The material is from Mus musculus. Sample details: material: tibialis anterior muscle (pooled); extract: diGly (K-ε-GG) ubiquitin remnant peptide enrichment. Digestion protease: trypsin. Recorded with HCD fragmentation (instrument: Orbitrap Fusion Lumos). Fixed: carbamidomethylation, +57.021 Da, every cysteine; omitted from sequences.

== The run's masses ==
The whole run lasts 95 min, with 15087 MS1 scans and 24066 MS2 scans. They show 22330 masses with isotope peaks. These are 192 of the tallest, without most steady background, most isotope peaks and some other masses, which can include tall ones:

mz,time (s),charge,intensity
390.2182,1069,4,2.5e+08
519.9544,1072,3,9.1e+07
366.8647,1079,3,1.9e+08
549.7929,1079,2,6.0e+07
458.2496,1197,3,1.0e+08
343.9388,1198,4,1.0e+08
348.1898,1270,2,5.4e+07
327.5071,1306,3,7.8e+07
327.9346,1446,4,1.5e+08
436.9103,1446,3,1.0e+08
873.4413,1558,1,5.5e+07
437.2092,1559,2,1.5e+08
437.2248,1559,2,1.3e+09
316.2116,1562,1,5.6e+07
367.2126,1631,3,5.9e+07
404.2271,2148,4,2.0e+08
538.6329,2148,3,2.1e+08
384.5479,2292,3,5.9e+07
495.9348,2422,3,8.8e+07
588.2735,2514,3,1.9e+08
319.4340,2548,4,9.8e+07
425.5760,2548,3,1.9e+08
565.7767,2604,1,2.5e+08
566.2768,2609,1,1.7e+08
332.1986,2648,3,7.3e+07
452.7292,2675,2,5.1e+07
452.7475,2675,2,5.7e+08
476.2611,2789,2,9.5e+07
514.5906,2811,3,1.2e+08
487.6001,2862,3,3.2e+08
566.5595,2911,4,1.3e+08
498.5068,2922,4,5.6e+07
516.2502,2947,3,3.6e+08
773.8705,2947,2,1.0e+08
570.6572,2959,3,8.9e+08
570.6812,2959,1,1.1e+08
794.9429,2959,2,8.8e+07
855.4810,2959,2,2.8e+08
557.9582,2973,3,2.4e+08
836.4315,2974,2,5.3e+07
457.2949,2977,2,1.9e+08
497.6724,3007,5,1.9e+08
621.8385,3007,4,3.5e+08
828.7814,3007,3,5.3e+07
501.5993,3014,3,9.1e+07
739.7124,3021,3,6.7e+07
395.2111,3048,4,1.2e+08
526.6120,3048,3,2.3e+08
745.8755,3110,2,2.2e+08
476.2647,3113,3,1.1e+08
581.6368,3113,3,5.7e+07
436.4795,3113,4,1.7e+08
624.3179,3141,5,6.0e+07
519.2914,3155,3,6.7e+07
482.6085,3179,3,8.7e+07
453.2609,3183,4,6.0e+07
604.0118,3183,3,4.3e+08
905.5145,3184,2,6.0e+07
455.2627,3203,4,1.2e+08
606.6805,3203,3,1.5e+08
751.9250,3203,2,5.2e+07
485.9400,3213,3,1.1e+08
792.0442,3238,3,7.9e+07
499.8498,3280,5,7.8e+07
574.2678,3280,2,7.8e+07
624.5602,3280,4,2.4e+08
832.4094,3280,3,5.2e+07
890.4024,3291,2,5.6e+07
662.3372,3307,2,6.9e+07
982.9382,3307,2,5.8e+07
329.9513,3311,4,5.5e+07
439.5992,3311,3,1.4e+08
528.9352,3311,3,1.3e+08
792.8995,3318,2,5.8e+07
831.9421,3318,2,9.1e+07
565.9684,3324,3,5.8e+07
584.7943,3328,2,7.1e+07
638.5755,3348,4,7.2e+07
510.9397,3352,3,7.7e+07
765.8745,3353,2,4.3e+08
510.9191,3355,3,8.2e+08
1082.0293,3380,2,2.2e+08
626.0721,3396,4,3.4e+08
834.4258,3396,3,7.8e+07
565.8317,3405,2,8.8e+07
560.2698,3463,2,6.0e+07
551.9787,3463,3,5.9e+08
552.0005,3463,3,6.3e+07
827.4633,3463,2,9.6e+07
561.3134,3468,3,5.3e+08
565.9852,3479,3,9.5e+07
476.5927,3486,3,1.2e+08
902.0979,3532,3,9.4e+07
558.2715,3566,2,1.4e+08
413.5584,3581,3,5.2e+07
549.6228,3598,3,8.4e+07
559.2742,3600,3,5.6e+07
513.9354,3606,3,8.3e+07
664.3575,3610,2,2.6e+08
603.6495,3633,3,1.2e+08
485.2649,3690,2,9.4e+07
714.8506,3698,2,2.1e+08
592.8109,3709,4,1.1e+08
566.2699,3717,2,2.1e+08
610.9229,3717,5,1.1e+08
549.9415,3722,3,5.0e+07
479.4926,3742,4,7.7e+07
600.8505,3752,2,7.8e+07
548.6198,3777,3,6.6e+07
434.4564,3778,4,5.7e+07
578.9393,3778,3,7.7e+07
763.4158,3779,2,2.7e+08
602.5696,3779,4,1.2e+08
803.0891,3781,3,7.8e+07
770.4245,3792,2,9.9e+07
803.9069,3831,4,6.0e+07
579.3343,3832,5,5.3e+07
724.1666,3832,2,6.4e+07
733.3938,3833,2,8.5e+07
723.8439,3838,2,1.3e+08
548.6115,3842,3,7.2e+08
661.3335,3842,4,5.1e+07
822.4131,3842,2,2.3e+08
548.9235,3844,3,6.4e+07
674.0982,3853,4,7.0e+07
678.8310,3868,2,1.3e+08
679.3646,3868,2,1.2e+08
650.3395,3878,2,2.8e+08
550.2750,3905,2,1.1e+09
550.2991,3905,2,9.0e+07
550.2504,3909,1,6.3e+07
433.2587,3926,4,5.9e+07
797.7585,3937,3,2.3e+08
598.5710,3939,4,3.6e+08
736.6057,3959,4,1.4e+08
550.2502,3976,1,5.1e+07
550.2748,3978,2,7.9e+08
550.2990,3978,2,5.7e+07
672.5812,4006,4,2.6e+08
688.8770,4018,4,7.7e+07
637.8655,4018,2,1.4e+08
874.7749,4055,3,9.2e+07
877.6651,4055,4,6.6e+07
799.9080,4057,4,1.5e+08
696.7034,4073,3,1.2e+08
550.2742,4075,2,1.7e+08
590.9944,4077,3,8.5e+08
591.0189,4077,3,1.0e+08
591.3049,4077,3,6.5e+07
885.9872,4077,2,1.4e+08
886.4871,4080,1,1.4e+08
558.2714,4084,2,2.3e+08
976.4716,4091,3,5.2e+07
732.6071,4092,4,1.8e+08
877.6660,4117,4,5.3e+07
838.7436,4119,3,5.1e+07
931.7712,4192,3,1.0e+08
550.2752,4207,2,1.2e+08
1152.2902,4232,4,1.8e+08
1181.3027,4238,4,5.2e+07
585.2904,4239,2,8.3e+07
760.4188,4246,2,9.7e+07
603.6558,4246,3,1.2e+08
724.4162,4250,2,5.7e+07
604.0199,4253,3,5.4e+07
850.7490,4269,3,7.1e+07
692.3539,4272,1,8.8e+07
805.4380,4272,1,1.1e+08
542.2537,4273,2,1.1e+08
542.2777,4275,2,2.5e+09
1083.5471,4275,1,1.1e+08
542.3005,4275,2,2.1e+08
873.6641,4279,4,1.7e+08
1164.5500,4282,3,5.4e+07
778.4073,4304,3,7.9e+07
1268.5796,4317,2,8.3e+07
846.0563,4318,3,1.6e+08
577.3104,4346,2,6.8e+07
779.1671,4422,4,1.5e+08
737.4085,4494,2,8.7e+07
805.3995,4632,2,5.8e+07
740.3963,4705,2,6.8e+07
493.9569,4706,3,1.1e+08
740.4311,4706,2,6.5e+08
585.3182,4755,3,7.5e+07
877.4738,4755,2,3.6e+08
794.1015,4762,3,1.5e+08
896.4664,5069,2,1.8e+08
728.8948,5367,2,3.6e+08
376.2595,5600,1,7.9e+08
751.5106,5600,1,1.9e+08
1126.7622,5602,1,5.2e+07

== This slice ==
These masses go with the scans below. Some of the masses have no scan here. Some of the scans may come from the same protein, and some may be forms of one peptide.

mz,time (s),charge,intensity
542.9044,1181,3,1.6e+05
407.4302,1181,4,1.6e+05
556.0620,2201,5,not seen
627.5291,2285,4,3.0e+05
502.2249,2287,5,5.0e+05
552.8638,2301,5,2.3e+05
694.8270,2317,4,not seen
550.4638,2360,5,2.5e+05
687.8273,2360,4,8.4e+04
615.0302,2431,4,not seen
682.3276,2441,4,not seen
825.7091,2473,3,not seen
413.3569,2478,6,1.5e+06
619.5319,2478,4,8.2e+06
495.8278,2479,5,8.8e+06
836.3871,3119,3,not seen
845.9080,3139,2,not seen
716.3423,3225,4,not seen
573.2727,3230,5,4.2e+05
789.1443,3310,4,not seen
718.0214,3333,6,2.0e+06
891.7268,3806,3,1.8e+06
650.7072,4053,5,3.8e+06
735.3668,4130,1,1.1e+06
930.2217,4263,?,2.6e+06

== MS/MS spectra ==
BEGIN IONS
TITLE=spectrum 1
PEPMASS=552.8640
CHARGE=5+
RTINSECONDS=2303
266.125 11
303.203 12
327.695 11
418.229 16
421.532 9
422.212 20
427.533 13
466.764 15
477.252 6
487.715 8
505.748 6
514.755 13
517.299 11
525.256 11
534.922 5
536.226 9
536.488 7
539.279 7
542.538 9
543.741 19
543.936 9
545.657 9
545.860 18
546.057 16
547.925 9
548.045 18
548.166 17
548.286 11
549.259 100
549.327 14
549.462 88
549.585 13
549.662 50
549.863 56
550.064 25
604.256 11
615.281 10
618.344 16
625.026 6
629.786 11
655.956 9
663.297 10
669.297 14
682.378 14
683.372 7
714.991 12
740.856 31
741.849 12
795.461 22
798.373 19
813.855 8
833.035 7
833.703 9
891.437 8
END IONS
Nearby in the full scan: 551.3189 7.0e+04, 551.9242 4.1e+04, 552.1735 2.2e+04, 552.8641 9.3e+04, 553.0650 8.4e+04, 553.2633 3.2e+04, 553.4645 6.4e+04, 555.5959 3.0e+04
Ranked matches:
- LRQFHLHW(ox)GSSDDHGSEHTVDGVK [70%]
- another sequence or form [30%]
Identified fragments:
y3: 303.203
y4: 418.229
y5: 517.299
y6: 618.344
y10 2+: 514.755
y12 3+: 427.533
y16 2+: 813.855
y18 3+: 655.956
b5: 682.378
b6: 795.461
b7 2+: 466.764
b12 2+: 740.856
b13 2+: 798.373
b17 3+: 669.297
b18 3+: 714.991
y10-H2O 2+: 505.748
p-H2O 5+: 549.259
p-NH3 5+: 549.462
p-NH3 5+ isotope: 549.662
p-NH3 5+ 2nd isotope: 549.863
p-NH3 5+ 3rd isotope: 550.064

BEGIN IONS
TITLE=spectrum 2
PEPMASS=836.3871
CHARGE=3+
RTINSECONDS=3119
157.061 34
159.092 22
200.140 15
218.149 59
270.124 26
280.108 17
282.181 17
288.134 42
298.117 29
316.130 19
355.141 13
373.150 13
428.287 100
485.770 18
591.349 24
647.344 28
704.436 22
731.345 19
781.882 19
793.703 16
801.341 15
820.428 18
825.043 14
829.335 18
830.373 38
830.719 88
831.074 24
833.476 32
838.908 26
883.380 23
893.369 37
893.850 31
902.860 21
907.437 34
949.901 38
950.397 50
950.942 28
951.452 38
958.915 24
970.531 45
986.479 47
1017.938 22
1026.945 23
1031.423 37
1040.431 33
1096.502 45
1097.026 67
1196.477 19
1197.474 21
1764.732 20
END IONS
Ranked matches:
- EWGYASHNGPDHWHELYPIAK [99%]
Identified fragments:
y2: 218.149
y4: 428.287
y5: 591.349
y6: 704.436
y7: 833.476
y8: 970.531
y8 2+: 485.770
y10 2+: 647.344
y13 2+: 781.882
y14 2+: 838.908
y15 2+: 907.437
y16 2+: 950.942
y17 2+: 986.479
y19 2+: 1096.502
y19 3+: 731.345
b2: 316.130
b3: 373.150
b16 2+: 958.915
b17 2+: 1040.431
y2-H2O: 200.140
b2-H2O: 298.117
b3-H2O: 355.141
b11-H2O: 1196.477
b11-NH3: 1197.474
b14-NH3 2+: 829.335
b15-H2O 2+: 893.369
b15-NH3 2+: 893.850
b16-H2O 2+: 949.901
b16-NH3 2+: 950.397
b17-H2O 2+: 1031.423
a2: 288.134
p-H2O 3+: 830.373
p-NH3 3+: 830.719
internal PIA: 282.181
Imm-W: 159.092
y16 2+ isotope: 951.452

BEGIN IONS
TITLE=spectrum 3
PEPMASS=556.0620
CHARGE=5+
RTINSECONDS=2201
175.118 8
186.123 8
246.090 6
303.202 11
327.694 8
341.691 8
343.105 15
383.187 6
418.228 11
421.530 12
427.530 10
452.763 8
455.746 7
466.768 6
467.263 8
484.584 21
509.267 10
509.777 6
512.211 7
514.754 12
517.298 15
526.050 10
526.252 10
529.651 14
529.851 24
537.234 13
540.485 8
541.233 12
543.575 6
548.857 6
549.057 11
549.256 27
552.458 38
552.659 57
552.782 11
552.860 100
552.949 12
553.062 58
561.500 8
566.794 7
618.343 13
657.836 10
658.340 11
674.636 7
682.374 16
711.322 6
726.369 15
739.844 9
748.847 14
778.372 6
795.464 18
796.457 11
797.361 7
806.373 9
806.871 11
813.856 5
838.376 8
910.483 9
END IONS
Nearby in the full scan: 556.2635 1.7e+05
Ranked matches:
- LRQFHLHW(diox)GSSDDHGSEHTVDGVK [85%]
- another sequence or form [15%]
Identified fragments:
y3: 303.202
y4: 418.228
y5: 517.298
y6: 618.343
y10 2+: 514.754
y12 3+: 427.530
y16 2+: 813.856
b5: 682.374
b5 2+: 341.691
b6: 795.464
b7 2+: 466.768
b12 2+: 748.847
b13 2+: 806.373
b17 3+: 674.636
b8-H2O 2+: 566.794
b12-H2O 2+: 739.844
b13-H2O 2+: 797.361
p-H2O 5+: 552.458
p-NH3 5+: 552.659
p-NH3 5+ isotope: 552.860
p-NH3 5+ 2nd isotope: 553.062
b13 2+ isotope: 806.871

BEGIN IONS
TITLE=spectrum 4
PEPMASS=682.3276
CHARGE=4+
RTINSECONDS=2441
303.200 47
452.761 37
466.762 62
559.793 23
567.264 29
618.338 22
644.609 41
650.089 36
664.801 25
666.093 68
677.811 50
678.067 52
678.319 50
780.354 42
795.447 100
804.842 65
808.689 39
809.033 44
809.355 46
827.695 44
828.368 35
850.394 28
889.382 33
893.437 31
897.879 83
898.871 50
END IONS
Ranked matches:
- LRQFHLHWGSSD(-h2o)DHGSEHTVDGVK [10%]
- LRQFHLHWGSSDD(-h2o)HGSEHTVDGVK [10%]
- LRQFHLHWGS(-h2o)SDDHGSEHTVDGVK [5%]
- LRQFHLHWGSS(-h2o)DDHGSEHTVDGVK [5%]
- another sequence or form [70%]
Identified fragments under the best match:
y3: 303.200
y6: 618.338
y16 2+: 804.842
y17 2+: 897.879
y18 3+: 644.609
b6: 795.447
b7 2+: 466.762
b8 2+: 559.793
b21 3+: 808.689
b22 3+: 827.695
y17-NH3 2+: 889.382
p-H2O 4+: 677.811
p-NH3 4+: 678.067
p-NH3 4+ isotope: 678.319

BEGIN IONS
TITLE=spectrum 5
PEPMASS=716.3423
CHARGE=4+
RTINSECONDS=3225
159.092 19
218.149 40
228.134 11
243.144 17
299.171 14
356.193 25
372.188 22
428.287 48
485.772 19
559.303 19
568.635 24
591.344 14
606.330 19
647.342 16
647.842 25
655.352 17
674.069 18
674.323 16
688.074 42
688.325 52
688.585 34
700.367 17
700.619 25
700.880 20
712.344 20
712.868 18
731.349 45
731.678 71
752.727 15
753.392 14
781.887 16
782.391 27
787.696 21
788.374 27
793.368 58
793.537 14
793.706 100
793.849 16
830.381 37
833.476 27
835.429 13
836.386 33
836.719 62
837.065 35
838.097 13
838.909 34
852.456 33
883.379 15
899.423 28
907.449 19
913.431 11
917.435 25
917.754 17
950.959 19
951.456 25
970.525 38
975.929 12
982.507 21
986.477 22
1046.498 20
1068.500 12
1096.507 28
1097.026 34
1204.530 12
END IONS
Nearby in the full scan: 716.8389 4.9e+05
Against scan 2, the neutral mass is about 355.20 Da heavier. Shared peaks include that scan's y10 2+, y13 2+, y14 2+, y15 2+, y16 2+, y17 2+, y19 2+ and y19 3+.
Ranked matches:
- (ac)-AK(gg)EWGYASHNGPDHWHELYPIAK [99%]
Identified fragments:
y2: 218.149
y4: 428.287
y5: 591.344
y7: 833.476
y8: 970.525
y8 2+: 485.772
y10 2+: 647.342
y12 2+: 753.392
y13 2+: 781.887
y14 2+: 838.909
y15 2+: 907.449
y16 2+: 950.959
y17 2+: 986.477
y18 3+: 712.344
y19 2+: 1096.507
y19 3+: 731.349
y20 3+: 793.368
y21 3+: 836.386
y22 4+: 688.074
b2: 356.193
Imm-W: 159.092
y10 2+ isotope: 647.842
y22 4+ isotope: 688.325
y19 3+ isotope: 731.678
y13 2+ isotope: 782.391
y20 3+ isotope: 793.706
y21 3+ isotope: 836.719
y16 2+ isotope: 951.456

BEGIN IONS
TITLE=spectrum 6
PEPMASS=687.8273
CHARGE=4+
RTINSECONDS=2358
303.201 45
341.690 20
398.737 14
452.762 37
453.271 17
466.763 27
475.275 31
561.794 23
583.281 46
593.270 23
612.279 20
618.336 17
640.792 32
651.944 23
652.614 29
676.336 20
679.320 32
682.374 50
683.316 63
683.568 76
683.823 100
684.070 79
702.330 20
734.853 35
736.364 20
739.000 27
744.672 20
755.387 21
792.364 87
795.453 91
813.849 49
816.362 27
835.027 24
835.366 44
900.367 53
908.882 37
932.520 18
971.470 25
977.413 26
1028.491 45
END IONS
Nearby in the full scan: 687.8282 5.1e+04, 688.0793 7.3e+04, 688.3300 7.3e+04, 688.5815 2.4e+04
Compared with scan 3, the neutral mass is about 27.99 Da lighter. Recurring here: that scan's b5, b5 2+, b6, b7 2+, y3, y6 and y16 2+. Moved by the same mass, divided by the ion's charge: scan 3's b12 2+ to 734.853, b13 2+ to 792.364.
Ranked matches:
- LRQFHLHW(kyn)GSSDDHGSEHTVDGVK [90%]
Identified fragments:
y3: 303.201
y6: 618.336
y9: 971.470
y10: 1028.491
y11 2+: 583.281
y12 2+: 640.792
y16 2+: 813.849
y17 2+: 908.882
y18 2+: 977.413
y18 3+: 651.944
b5: 682.374
b5 2+: 341.690
b6: 795.453
b7: 932.520
b7 2+: 466.763
b8 2+: 561.794
b12 2+: 734.853
b13 2+: 792.364
b15 3+: 593.270
b19 3+: 744.672
b22 3+: 835.027
y17-NH3 2+: 900.367
p-H2O 4+: 683.316
p-NH3 4+: 683.568
p-NH3 4+ isotope: 683.823
p-NH3 4+ 2nd isotope: 684.070
b22 3+ isotope: 835.366

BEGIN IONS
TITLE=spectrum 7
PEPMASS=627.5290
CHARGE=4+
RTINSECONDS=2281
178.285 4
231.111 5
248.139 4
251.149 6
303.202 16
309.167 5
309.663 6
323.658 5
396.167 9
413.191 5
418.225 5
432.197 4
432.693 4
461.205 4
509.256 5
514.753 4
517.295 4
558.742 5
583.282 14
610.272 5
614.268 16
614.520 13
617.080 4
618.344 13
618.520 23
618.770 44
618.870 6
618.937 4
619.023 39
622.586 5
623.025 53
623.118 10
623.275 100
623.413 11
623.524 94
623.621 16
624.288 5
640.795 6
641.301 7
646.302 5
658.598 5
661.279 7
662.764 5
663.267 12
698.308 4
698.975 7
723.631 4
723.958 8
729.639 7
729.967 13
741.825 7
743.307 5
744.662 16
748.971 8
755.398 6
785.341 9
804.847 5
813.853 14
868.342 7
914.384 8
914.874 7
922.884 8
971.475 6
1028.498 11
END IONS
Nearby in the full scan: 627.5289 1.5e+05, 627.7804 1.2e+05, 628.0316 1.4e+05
Relative to scan 3, the neutral mass is about 269.19 Da lighter. Shared peaks include scan 3's y3, y4, y5, y6, y10 2+ and y16 2+. Moved by the same mass: that scan's b5 to 413.191 (b3 here).
Ranked matches:
- QFHLHW(diox)GSSDDHGSEHTVDGVK [90%]
Identified fragments:
y3: 303.202
y4: 418.225
y5: 517.295
y6: 618.344
y7: 755.398
y9: 971.475
y10: 1028.498
y10 2+: 514.753
y11 2+: 583.282
y12 2+: 640.795
y13 2+: 698.308
y14 2+: 741.825
y15 2+: 785.341
y16 2+: 813.853
y17 2+: 922.884
y18 3+: 661.279
y19 3+: 698.975
y20 3+: 744.662
y20 4+: 558.742
b3: 413.191
y16-H2O 2+: 804.847
b3-NH3: 396.167
b5-NH3: 646.302
b5-NH3 2+: 323.658
b6-H2O 2+: 432.197
b6-NH3 2+: 432.693
b7-NH3 2+: 461.205
b11-H2O 2+: 662.764
b11-NH3 2+: 663.267
b15-NH3 2+: 868.342
a2: 248.139
p-H2O 4+: 623.025
p-NH3 4+: 623.275
internal HL: 251.149
p-NH3 4+ isotope: 623.524
y12 2+ isotope: 641.301

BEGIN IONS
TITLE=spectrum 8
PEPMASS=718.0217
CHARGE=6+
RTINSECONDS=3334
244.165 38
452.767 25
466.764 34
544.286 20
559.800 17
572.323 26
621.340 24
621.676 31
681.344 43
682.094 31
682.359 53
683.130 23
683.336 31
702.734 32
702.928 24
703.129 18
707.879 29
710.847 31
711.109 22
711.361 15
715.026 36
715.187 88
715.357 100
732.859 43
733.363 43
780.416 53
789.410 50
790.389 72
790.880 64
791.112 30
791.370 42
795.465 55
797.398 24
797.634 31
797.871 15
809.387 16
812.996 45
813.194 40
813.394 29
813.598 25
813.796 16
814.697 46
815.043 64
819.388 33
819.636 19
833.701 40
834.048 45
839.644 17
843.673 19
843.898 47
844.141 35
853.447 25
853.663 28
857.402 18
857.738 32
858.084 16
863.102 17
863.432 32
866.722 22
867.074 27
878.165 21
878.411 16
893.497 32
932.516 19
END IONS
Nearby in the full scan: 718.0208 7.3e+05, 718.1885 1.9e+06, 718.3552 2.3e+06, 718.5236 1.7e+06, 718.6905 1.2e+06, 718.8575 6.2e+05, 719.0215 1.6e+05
Relative to scan 6, the neutral mass is about 1554.81 Da heavier. Shared peaks include scan 6's b6, b7 and b7 2+.
Ranked matches:
- LRQFHLHWGSSDDHGSEHTVDGVKYAAELHLVHWNPK [90%]
Identified fragments:
y2: 244.165
y4: 544.286
y5: 681.344
y6: 780.416
y7: 893.497
y9 2+: 572.323
y12 2+: 707.879
y13 2+: 789.410
y14 2+: 853.447
y16 3+: 621.340
y23 3+: 863.102
b6: 795.465
b7: 932.516
b7 2+: 466.764
b8 2+: 559.800
b12 2+: 732.859
b21 3+: 814.697
b22 3+: 833.701
b23 3+: 866.722
b15-H2O 2+: 878.411
p-H2O 6+: 715.026
p-NH3 6+: 715.187
y16 3+ isotope: 621.676
p-NH3 6+ isotope: 715.357
b12 2+ isotope: 733.363
y23 3+ isotope: 863.432

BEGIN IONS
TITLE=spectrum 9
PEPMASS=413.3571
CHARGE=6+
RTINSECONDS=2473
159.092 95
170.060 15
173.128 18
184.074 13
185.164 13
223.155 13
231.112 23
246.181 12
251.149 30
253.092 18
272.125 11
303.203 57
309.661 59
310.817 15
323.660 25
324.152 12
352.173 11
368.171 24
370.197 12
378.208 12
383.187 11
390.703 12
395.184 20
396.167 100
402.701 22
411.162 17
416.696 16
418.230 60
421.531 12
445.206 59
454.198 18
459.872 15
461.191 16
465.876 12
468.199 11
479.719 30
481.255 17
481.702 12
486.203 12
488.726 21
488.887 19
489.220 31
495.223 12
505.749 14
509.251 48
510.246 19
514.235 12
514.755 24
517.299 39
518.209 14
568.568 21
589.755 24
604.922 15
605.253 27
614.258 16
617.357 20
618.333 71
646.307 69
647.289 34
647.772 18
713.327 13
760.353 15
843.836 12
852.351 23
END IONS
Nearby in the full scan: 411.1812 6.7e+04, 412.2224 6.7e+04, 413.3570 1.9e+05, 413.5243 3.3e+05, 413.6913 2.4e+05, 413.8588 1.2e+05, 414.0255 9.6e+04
Against scan 7, the neutral mass is about 31.99 Da lighter. Shared peaks include that scan's y3, y4, y5 and y10 2+.
Ranked matches:
- QFHLHWGSSDDHGSEHTVDGVK [90%]
Identified fragments:
y2: 246.181
y3: 303.203
y4: 418.230
y5: 517.299
y7 2+: 378.208
y10 2+: 514.755
y13 3+: 465.876
y10-H2O 2+: 505.749
b3-H2O: 395.184
b3-NH3: 396.167
b4-NH3: 509.251
b5-NH3: 646.307
b5-NH3 2+: 323.660
b6-NH3 2+: 416.696
b7-NH3 2+: 445.206
b8-NH3 2+: 488.726
b10-NH3 2+: 589.755
b15-NH3 2+: 852.351
internal HL-CO: 223.155
internal HL: 251.149
internal DH: 253.092
internal VDG: 272.125
internal HGSE: 411.162
internal HWGS: 468.199
Imm-W: 159.092

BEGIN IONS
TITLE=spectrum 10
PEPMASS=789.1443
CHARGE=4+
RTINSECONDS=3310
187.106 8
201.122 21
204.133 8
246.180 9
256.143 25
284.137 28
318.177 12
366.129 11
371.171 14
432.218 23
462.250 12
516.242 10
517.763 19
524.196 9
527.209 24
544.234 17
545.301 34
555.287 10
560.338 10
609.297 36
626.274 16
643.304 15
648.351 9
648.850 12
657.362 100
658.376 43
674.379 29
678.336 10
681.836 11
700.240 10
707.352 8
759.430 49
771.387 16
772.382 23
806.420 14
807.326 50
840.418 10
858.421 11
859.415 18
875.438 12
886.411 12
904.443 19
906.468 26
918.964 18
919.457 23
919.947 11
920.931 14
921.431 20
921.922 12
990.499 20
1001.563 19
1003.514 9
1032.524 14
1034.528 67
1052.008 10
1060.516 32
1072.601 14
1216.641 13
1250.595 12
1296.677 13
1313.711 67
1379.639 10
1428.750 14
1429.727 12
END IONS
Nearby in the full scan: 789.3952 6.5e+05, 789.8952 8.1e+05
Ranked matches:
- DIKHDPSLQPWSASYDPGSAK(gg)TILNNGK [99%]
Identified fragments:
y2: 204.133
y3: 318.177
y4: 432.218
y5: 545.301
y6: 658.376
y7: 759.430
y8: 1001.563
y9: 1072.601
y11: 1216.641
y12: 1313.711
y12 2+: 657.362
y13: 1428.750
y16 2+: 875.438
y17 2+: 918.964
y19 2+: 1060.516
y19 3+: 707.352
b5: 609.297
b8: 906.468
b9: 1034.528
b9 2+: 517.763
b16 2+: 920.931
y2-NH3: 187.106
y12-NH3: 1296.677
y12-H2O 2+: 648.351
y12-NH3 2+: 648.850
y19-NH3 2+: 1052.008
a2: 201.122
internal PW-CO: 256.143
internal PW: 284.137
internal SYD: 366.129
internal PWS: 371.171
internal PGSAK(gg): 555.287
b16 2+ isotope: 921.431

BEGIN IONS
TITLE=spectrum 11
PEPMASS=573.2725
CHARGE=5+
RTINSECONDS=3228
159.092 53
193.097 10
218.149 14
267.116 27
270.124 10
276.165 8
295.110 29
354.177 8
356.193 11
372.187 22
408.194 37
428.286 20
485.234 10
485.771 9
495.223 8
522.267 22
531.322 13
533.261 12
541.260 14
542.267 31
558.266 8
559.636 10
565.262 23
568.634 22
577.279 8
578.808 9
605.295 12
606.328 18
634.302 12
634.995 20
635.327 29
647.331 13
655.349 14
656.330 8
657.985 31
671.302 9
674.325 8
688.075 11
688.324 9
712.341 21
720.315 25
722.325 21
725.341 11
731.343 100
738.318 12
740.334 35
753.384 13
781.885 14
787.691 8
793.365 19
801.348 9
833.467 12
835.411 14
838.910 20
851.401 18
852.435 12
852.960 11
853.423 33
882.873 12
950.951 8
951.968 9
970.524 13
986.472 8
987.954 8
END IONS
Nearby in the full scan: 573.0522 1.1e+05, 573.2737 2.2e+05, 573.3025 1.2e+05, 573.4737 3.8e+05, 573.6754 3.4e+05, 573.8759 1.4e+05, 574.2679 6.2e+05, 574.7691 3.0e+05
The same neutral mass as scan 5, at another charge and at about the same time. Recurring here: scan 5's y12 2+, y13 2+, y14 2+, y16 2+, y17 2+, y18 3+, y19 3+ and y20 3+.
Ranked matches:
- (ac)-AK(gg)EWGYASHNGPDHWHELYPIAK [99%]
Identified fragments:
y2: 218.149
y4: 428.286
y7: 833.467
y8: 970.524
y8 2+: 485.771
y9 2+: 578.808
y10 2+: 647.331
y12 2+: 753.384
y13 2+: 781.885
y14 2+: 838.910
y15 3+: 605.295
y16 2+: 950.951
y16 3+: 634.302
y17 2+: 986.472
y17 3+: 657.985
y18 3+: 712.341
y19 3+: 731.343
y20 3+: 793.365
b2: 356.193
b3: 485.234
b4: 671.302
b17 3+: 720.315
internal K(gg)E-H2O: 354.177
internal K(gg)E: 372.187
internal K(gg)EW: 558.266
Imm-W: 159.092

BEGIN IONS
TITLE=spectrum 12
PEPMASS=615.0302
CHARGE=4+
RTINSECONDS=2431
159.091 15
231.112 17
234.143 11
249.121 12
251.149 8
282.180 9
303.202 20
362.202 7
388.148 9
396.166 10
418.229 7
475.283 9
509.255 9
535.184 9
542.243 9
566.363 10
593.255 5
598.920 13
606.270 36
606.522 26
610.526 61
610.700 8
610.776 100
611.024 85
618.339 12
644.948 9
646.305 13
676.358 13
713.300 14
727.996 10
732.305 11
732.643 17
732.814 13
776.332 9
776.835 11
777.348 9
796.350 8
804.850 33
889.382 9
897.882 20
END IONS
Ranked matches:
- QFHLHWGSSD(-h2o)DHGSEHTVDGVK [10%]
- QFHLHWGSSDD(-h2o)HGSEHTVDGVK [10%]
- QFHLHWGSSDDHGS(-h2o)EHTVDGVK [5%]
- QFHLHWGSS(-h2o)DDHGSEHTVDGVK [5%]
- another sequence or form [70%]
Identified fragments under the best match:
y3: 303.202
y4: 418.229
y6: 618.339
y14 2+: 732.814
y15 2+: 776.332
y16 2+: 804.850
y17 2+: 897.882
y17 3+: 598.920
y20 3+: 727.996
y16-NH3 2+: 796.350
y17-NH3 2+: 889.382
b3-NH3: 396.166
b4-NH3: 509.255
b5-NH3: 646.305
p-H2O 4+: 610.526
p-NH3 4+: 610.776
internal HL: 251.149
Imm-W: 159.091
p-NH3 4+ isotope: 611.024
y15 2+ isotope: 776.835

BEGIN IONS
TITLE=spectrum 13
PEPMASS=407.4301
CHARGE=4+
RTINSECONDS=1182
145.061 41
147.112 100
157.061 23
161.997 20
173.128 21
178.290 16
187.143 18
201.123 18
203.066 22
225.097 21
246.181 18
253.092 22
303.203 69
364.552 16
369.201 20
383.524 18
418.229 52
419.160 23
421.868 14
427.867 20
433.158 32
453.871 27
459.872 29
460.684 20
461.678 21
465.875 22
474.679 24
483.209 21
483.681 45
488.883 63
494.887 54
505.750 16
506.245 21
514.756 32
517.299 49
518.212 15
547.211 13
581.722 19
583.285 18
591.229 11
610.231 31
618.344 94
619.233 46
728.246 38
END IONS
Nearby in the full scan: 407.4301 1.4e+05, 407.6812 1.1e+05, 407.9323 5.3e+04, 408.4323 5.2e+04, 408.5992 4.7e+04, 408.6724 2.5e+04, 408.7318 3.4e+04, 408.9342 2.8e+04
Compared with scan 9, the neutral mass is about 848.41 Da lighter. Recurring here: scan 9's y2, y3, y4, y5, y10 2+ and y13 3+.
Ranked matches:
- GSSDDHGSEHTVDGVK [99%]
Identified fragments:
y1: 147.112
y2: 246.181
y3: 303.203
y4: 418.229
y5: 517.299
y6: 618.344
y10 2+: 514.756
y11 2+: 583.285
y13 3+: 465.875
y14 3+: 494.887
b2: 145.061
y7-H2O 2+: 369.201
y10-H2O 2+: 505.750
y10-NH3 2+: 506.245
internal TV-CO: 173.128
internal TV: 201.123
internal SD: 203.066
internal DH-CO: 225.097
internal DH: 253.092

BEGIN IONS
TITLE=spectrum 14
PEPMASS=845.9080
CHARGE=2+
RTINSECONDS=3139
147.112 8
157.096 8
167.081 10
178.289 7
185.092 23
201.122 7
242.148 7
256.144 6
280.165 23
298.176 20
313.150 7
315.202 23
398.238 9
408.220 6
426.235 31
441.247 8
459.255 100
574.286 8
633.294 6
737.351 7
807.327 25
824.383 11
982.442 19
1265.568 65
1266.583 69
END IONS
Ranked matches:
- PSLQPWSASYDPGSAK [99%]
Identified fragments:
y1: 147.112
y5: 459.255
y6: 574.286
y7: 737.351
y8: 824.383
y10: 982.442
y12: 1265.568
y12 2+: 633.294
b2: 185.092
b3: 298.176
b4: 426.235
y2-NH3: 201.122
y5-H2O: 441.247
b2-H2O: 167.081
b3-H2O: 280.165
b4-H2O: 408.220
a2: 157.096
a4: 398.238
internal LQ: 242.148
internal PGSA: 313.150

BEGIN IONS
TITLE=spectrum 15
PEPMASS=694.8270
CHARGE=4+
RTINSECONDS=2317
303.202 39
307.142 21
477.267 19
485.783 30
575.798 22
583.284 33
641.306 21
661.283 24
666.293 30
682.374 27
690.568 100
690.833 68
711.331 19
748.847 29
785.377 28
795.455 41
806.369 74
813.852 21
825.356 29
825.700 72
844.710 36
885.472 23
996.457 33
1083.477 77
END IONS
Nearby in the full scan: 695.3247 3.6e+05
Ranked matches:
- LRQFHLHW(diox)GSSDDHGSEHTVDGVK [40%]
- another sequence or form [60%]
Identified fragments:
y3: 303.202
y11 2+: 583.284
y16 2+: 813.852
y18 3+: 661.283
b5: 682.374
b6: 795.455
b8 2+: 575.798
b12 2+: 748.847
b13 2+: 806.369
b21 3+: 825.356
p-NH3 4+: 690.568

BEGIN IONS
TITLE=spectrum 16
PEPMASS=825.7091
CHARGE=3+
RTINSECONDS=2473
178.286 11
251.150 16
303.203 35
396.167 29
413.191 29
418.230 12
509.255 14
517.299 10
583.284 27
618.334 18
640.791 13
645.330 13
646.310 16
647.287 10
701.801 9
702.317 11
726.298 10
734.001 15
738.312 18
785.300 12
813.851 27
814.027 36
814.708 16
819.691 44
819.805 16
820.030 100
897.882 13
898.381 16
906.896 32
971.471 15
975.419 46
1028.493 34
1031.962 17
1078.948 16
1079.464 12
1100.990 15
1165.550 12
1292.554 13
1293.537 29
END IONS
Same neutral mass as scan 9, at another charge and at about the same time. The peaks in common include that scan's y3, y4 and y5.
Ranked matches:
- QFHLHWGSSDDHGSEHTVDGVK [99%]
Identified fragments:
y3: 303.203
y4: 418.230
y5: 517.299
y6: 618.334
y9: 971.471
y10: 1028.493
y11: 1165.550
y11 2+: 583.284
y12 2+: 640.791
y16 2+: 813.851
y17 2+: 906.896
y18 2+: 975.419
y19 2+: 1031.962
y20 3+: 734.001
b3: 413.191
y17-H2O 2+: 897.882
y17-NH3 2+: 898.381
b3-NH3: 396.167
b4-NH3: 509.255
b5-H2O: 645.330
b5-NH3: 646.310
b11-H2O: 1292.554
b11-NH3: 1293.537
p-H2O 3+: 819.691
p-NH3 3+: 820.030
internal HL: 251.150

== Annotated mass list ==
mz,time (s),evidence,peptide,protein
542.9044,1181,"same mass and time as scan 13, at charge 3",GSSDDHGSEHTVDGVK,Ca3
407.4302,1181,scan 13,GSSDDHGSEHTVDGVK,Ca3
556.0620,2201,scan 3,LRQFHLHW(diox)GSSDDHGSEHTVDGVK,Ca3
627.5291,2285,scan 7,QFHLHW(diox)GSSDDHGSEHTVDGVK,Ca3
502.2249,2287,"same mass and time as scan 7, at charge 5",QFHLHW(diox)GSSDDHGSEHTVDGVK,Ca3
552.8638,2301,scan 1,LRQFHLHW(ox)GSSDDHGSEHTVDGVK (uncertain),"Ca3, if the peptide is right"
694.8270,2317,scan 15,LRQFHLHW(diox)GSSDDHGSEHTVDGVK (only a guess),"Ca3, if the peptide is right"
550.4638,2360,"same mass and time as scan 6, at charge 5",LRQFHLHW(kyn)GSSDDHGSEHTVDGVK,Ca3
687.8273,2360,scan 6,LRQFHLHW(kyn)GSSDDHGSEHTVDGVK,Ca3
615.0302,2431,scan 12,QFHLHWGSSD(-h2o)DHGSEHTVDGVK (only a guess),"Ca3, if the peptide is right"
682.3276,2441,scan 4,LRQFHLHWGSSD(-h2o)DHGSEHTVDGVK (only a guess),"Ca3, if the peptide is right"
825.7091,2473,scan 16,QFHLHWGSSDDHGSEHTVDGVK,Ca3
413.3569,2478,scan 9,QFHLHWGSSDDHGSEHTVDGVK,Ca3
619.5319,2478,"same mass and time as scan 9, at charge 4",QFHLHWGSSDDHGSEHTVDGVK,Ca3
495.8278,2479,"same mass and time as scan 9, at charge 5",QFHLHWGSSDDHGSEHTVDGVK,Ca3
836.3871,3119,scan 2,EWGYASHNGPDHWHELYPIAK,Ca3
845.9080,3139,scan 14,PSLQPWSASYDPGSAK,Ca3
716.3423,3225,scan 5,(ac)-AK(gg)EWGYASHNGPDHWHELYPIAK,Ca3
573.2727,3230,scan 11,(ac)-AK(gg)EWGYASHNGPDHWHELYPIAK,Ca3
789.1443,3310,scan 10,DIKHDPSLQPWSASYDPGSAK(gg)TILNNGK,Ca3
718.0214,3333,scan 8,LRQFHLHWGSSDDHGSEHTVDGVKYAAELHLVHWNPK,Ca3
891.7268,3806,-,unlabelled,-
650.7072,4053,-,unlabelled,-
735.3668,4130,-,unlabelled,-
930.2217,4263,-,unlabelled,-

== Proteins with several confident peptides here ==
- Scans 2, 3, 5, 6, 7, 8, 9, 10, 11, 13, 14 and 16: 8 peptides of Carbonic anhydrase 3 (Ca3, P16015). These scans cover residues 2-24, 37-64 and 90-126 of its 260 residues. Scans 1, 4, 12 and 15 may belong here too.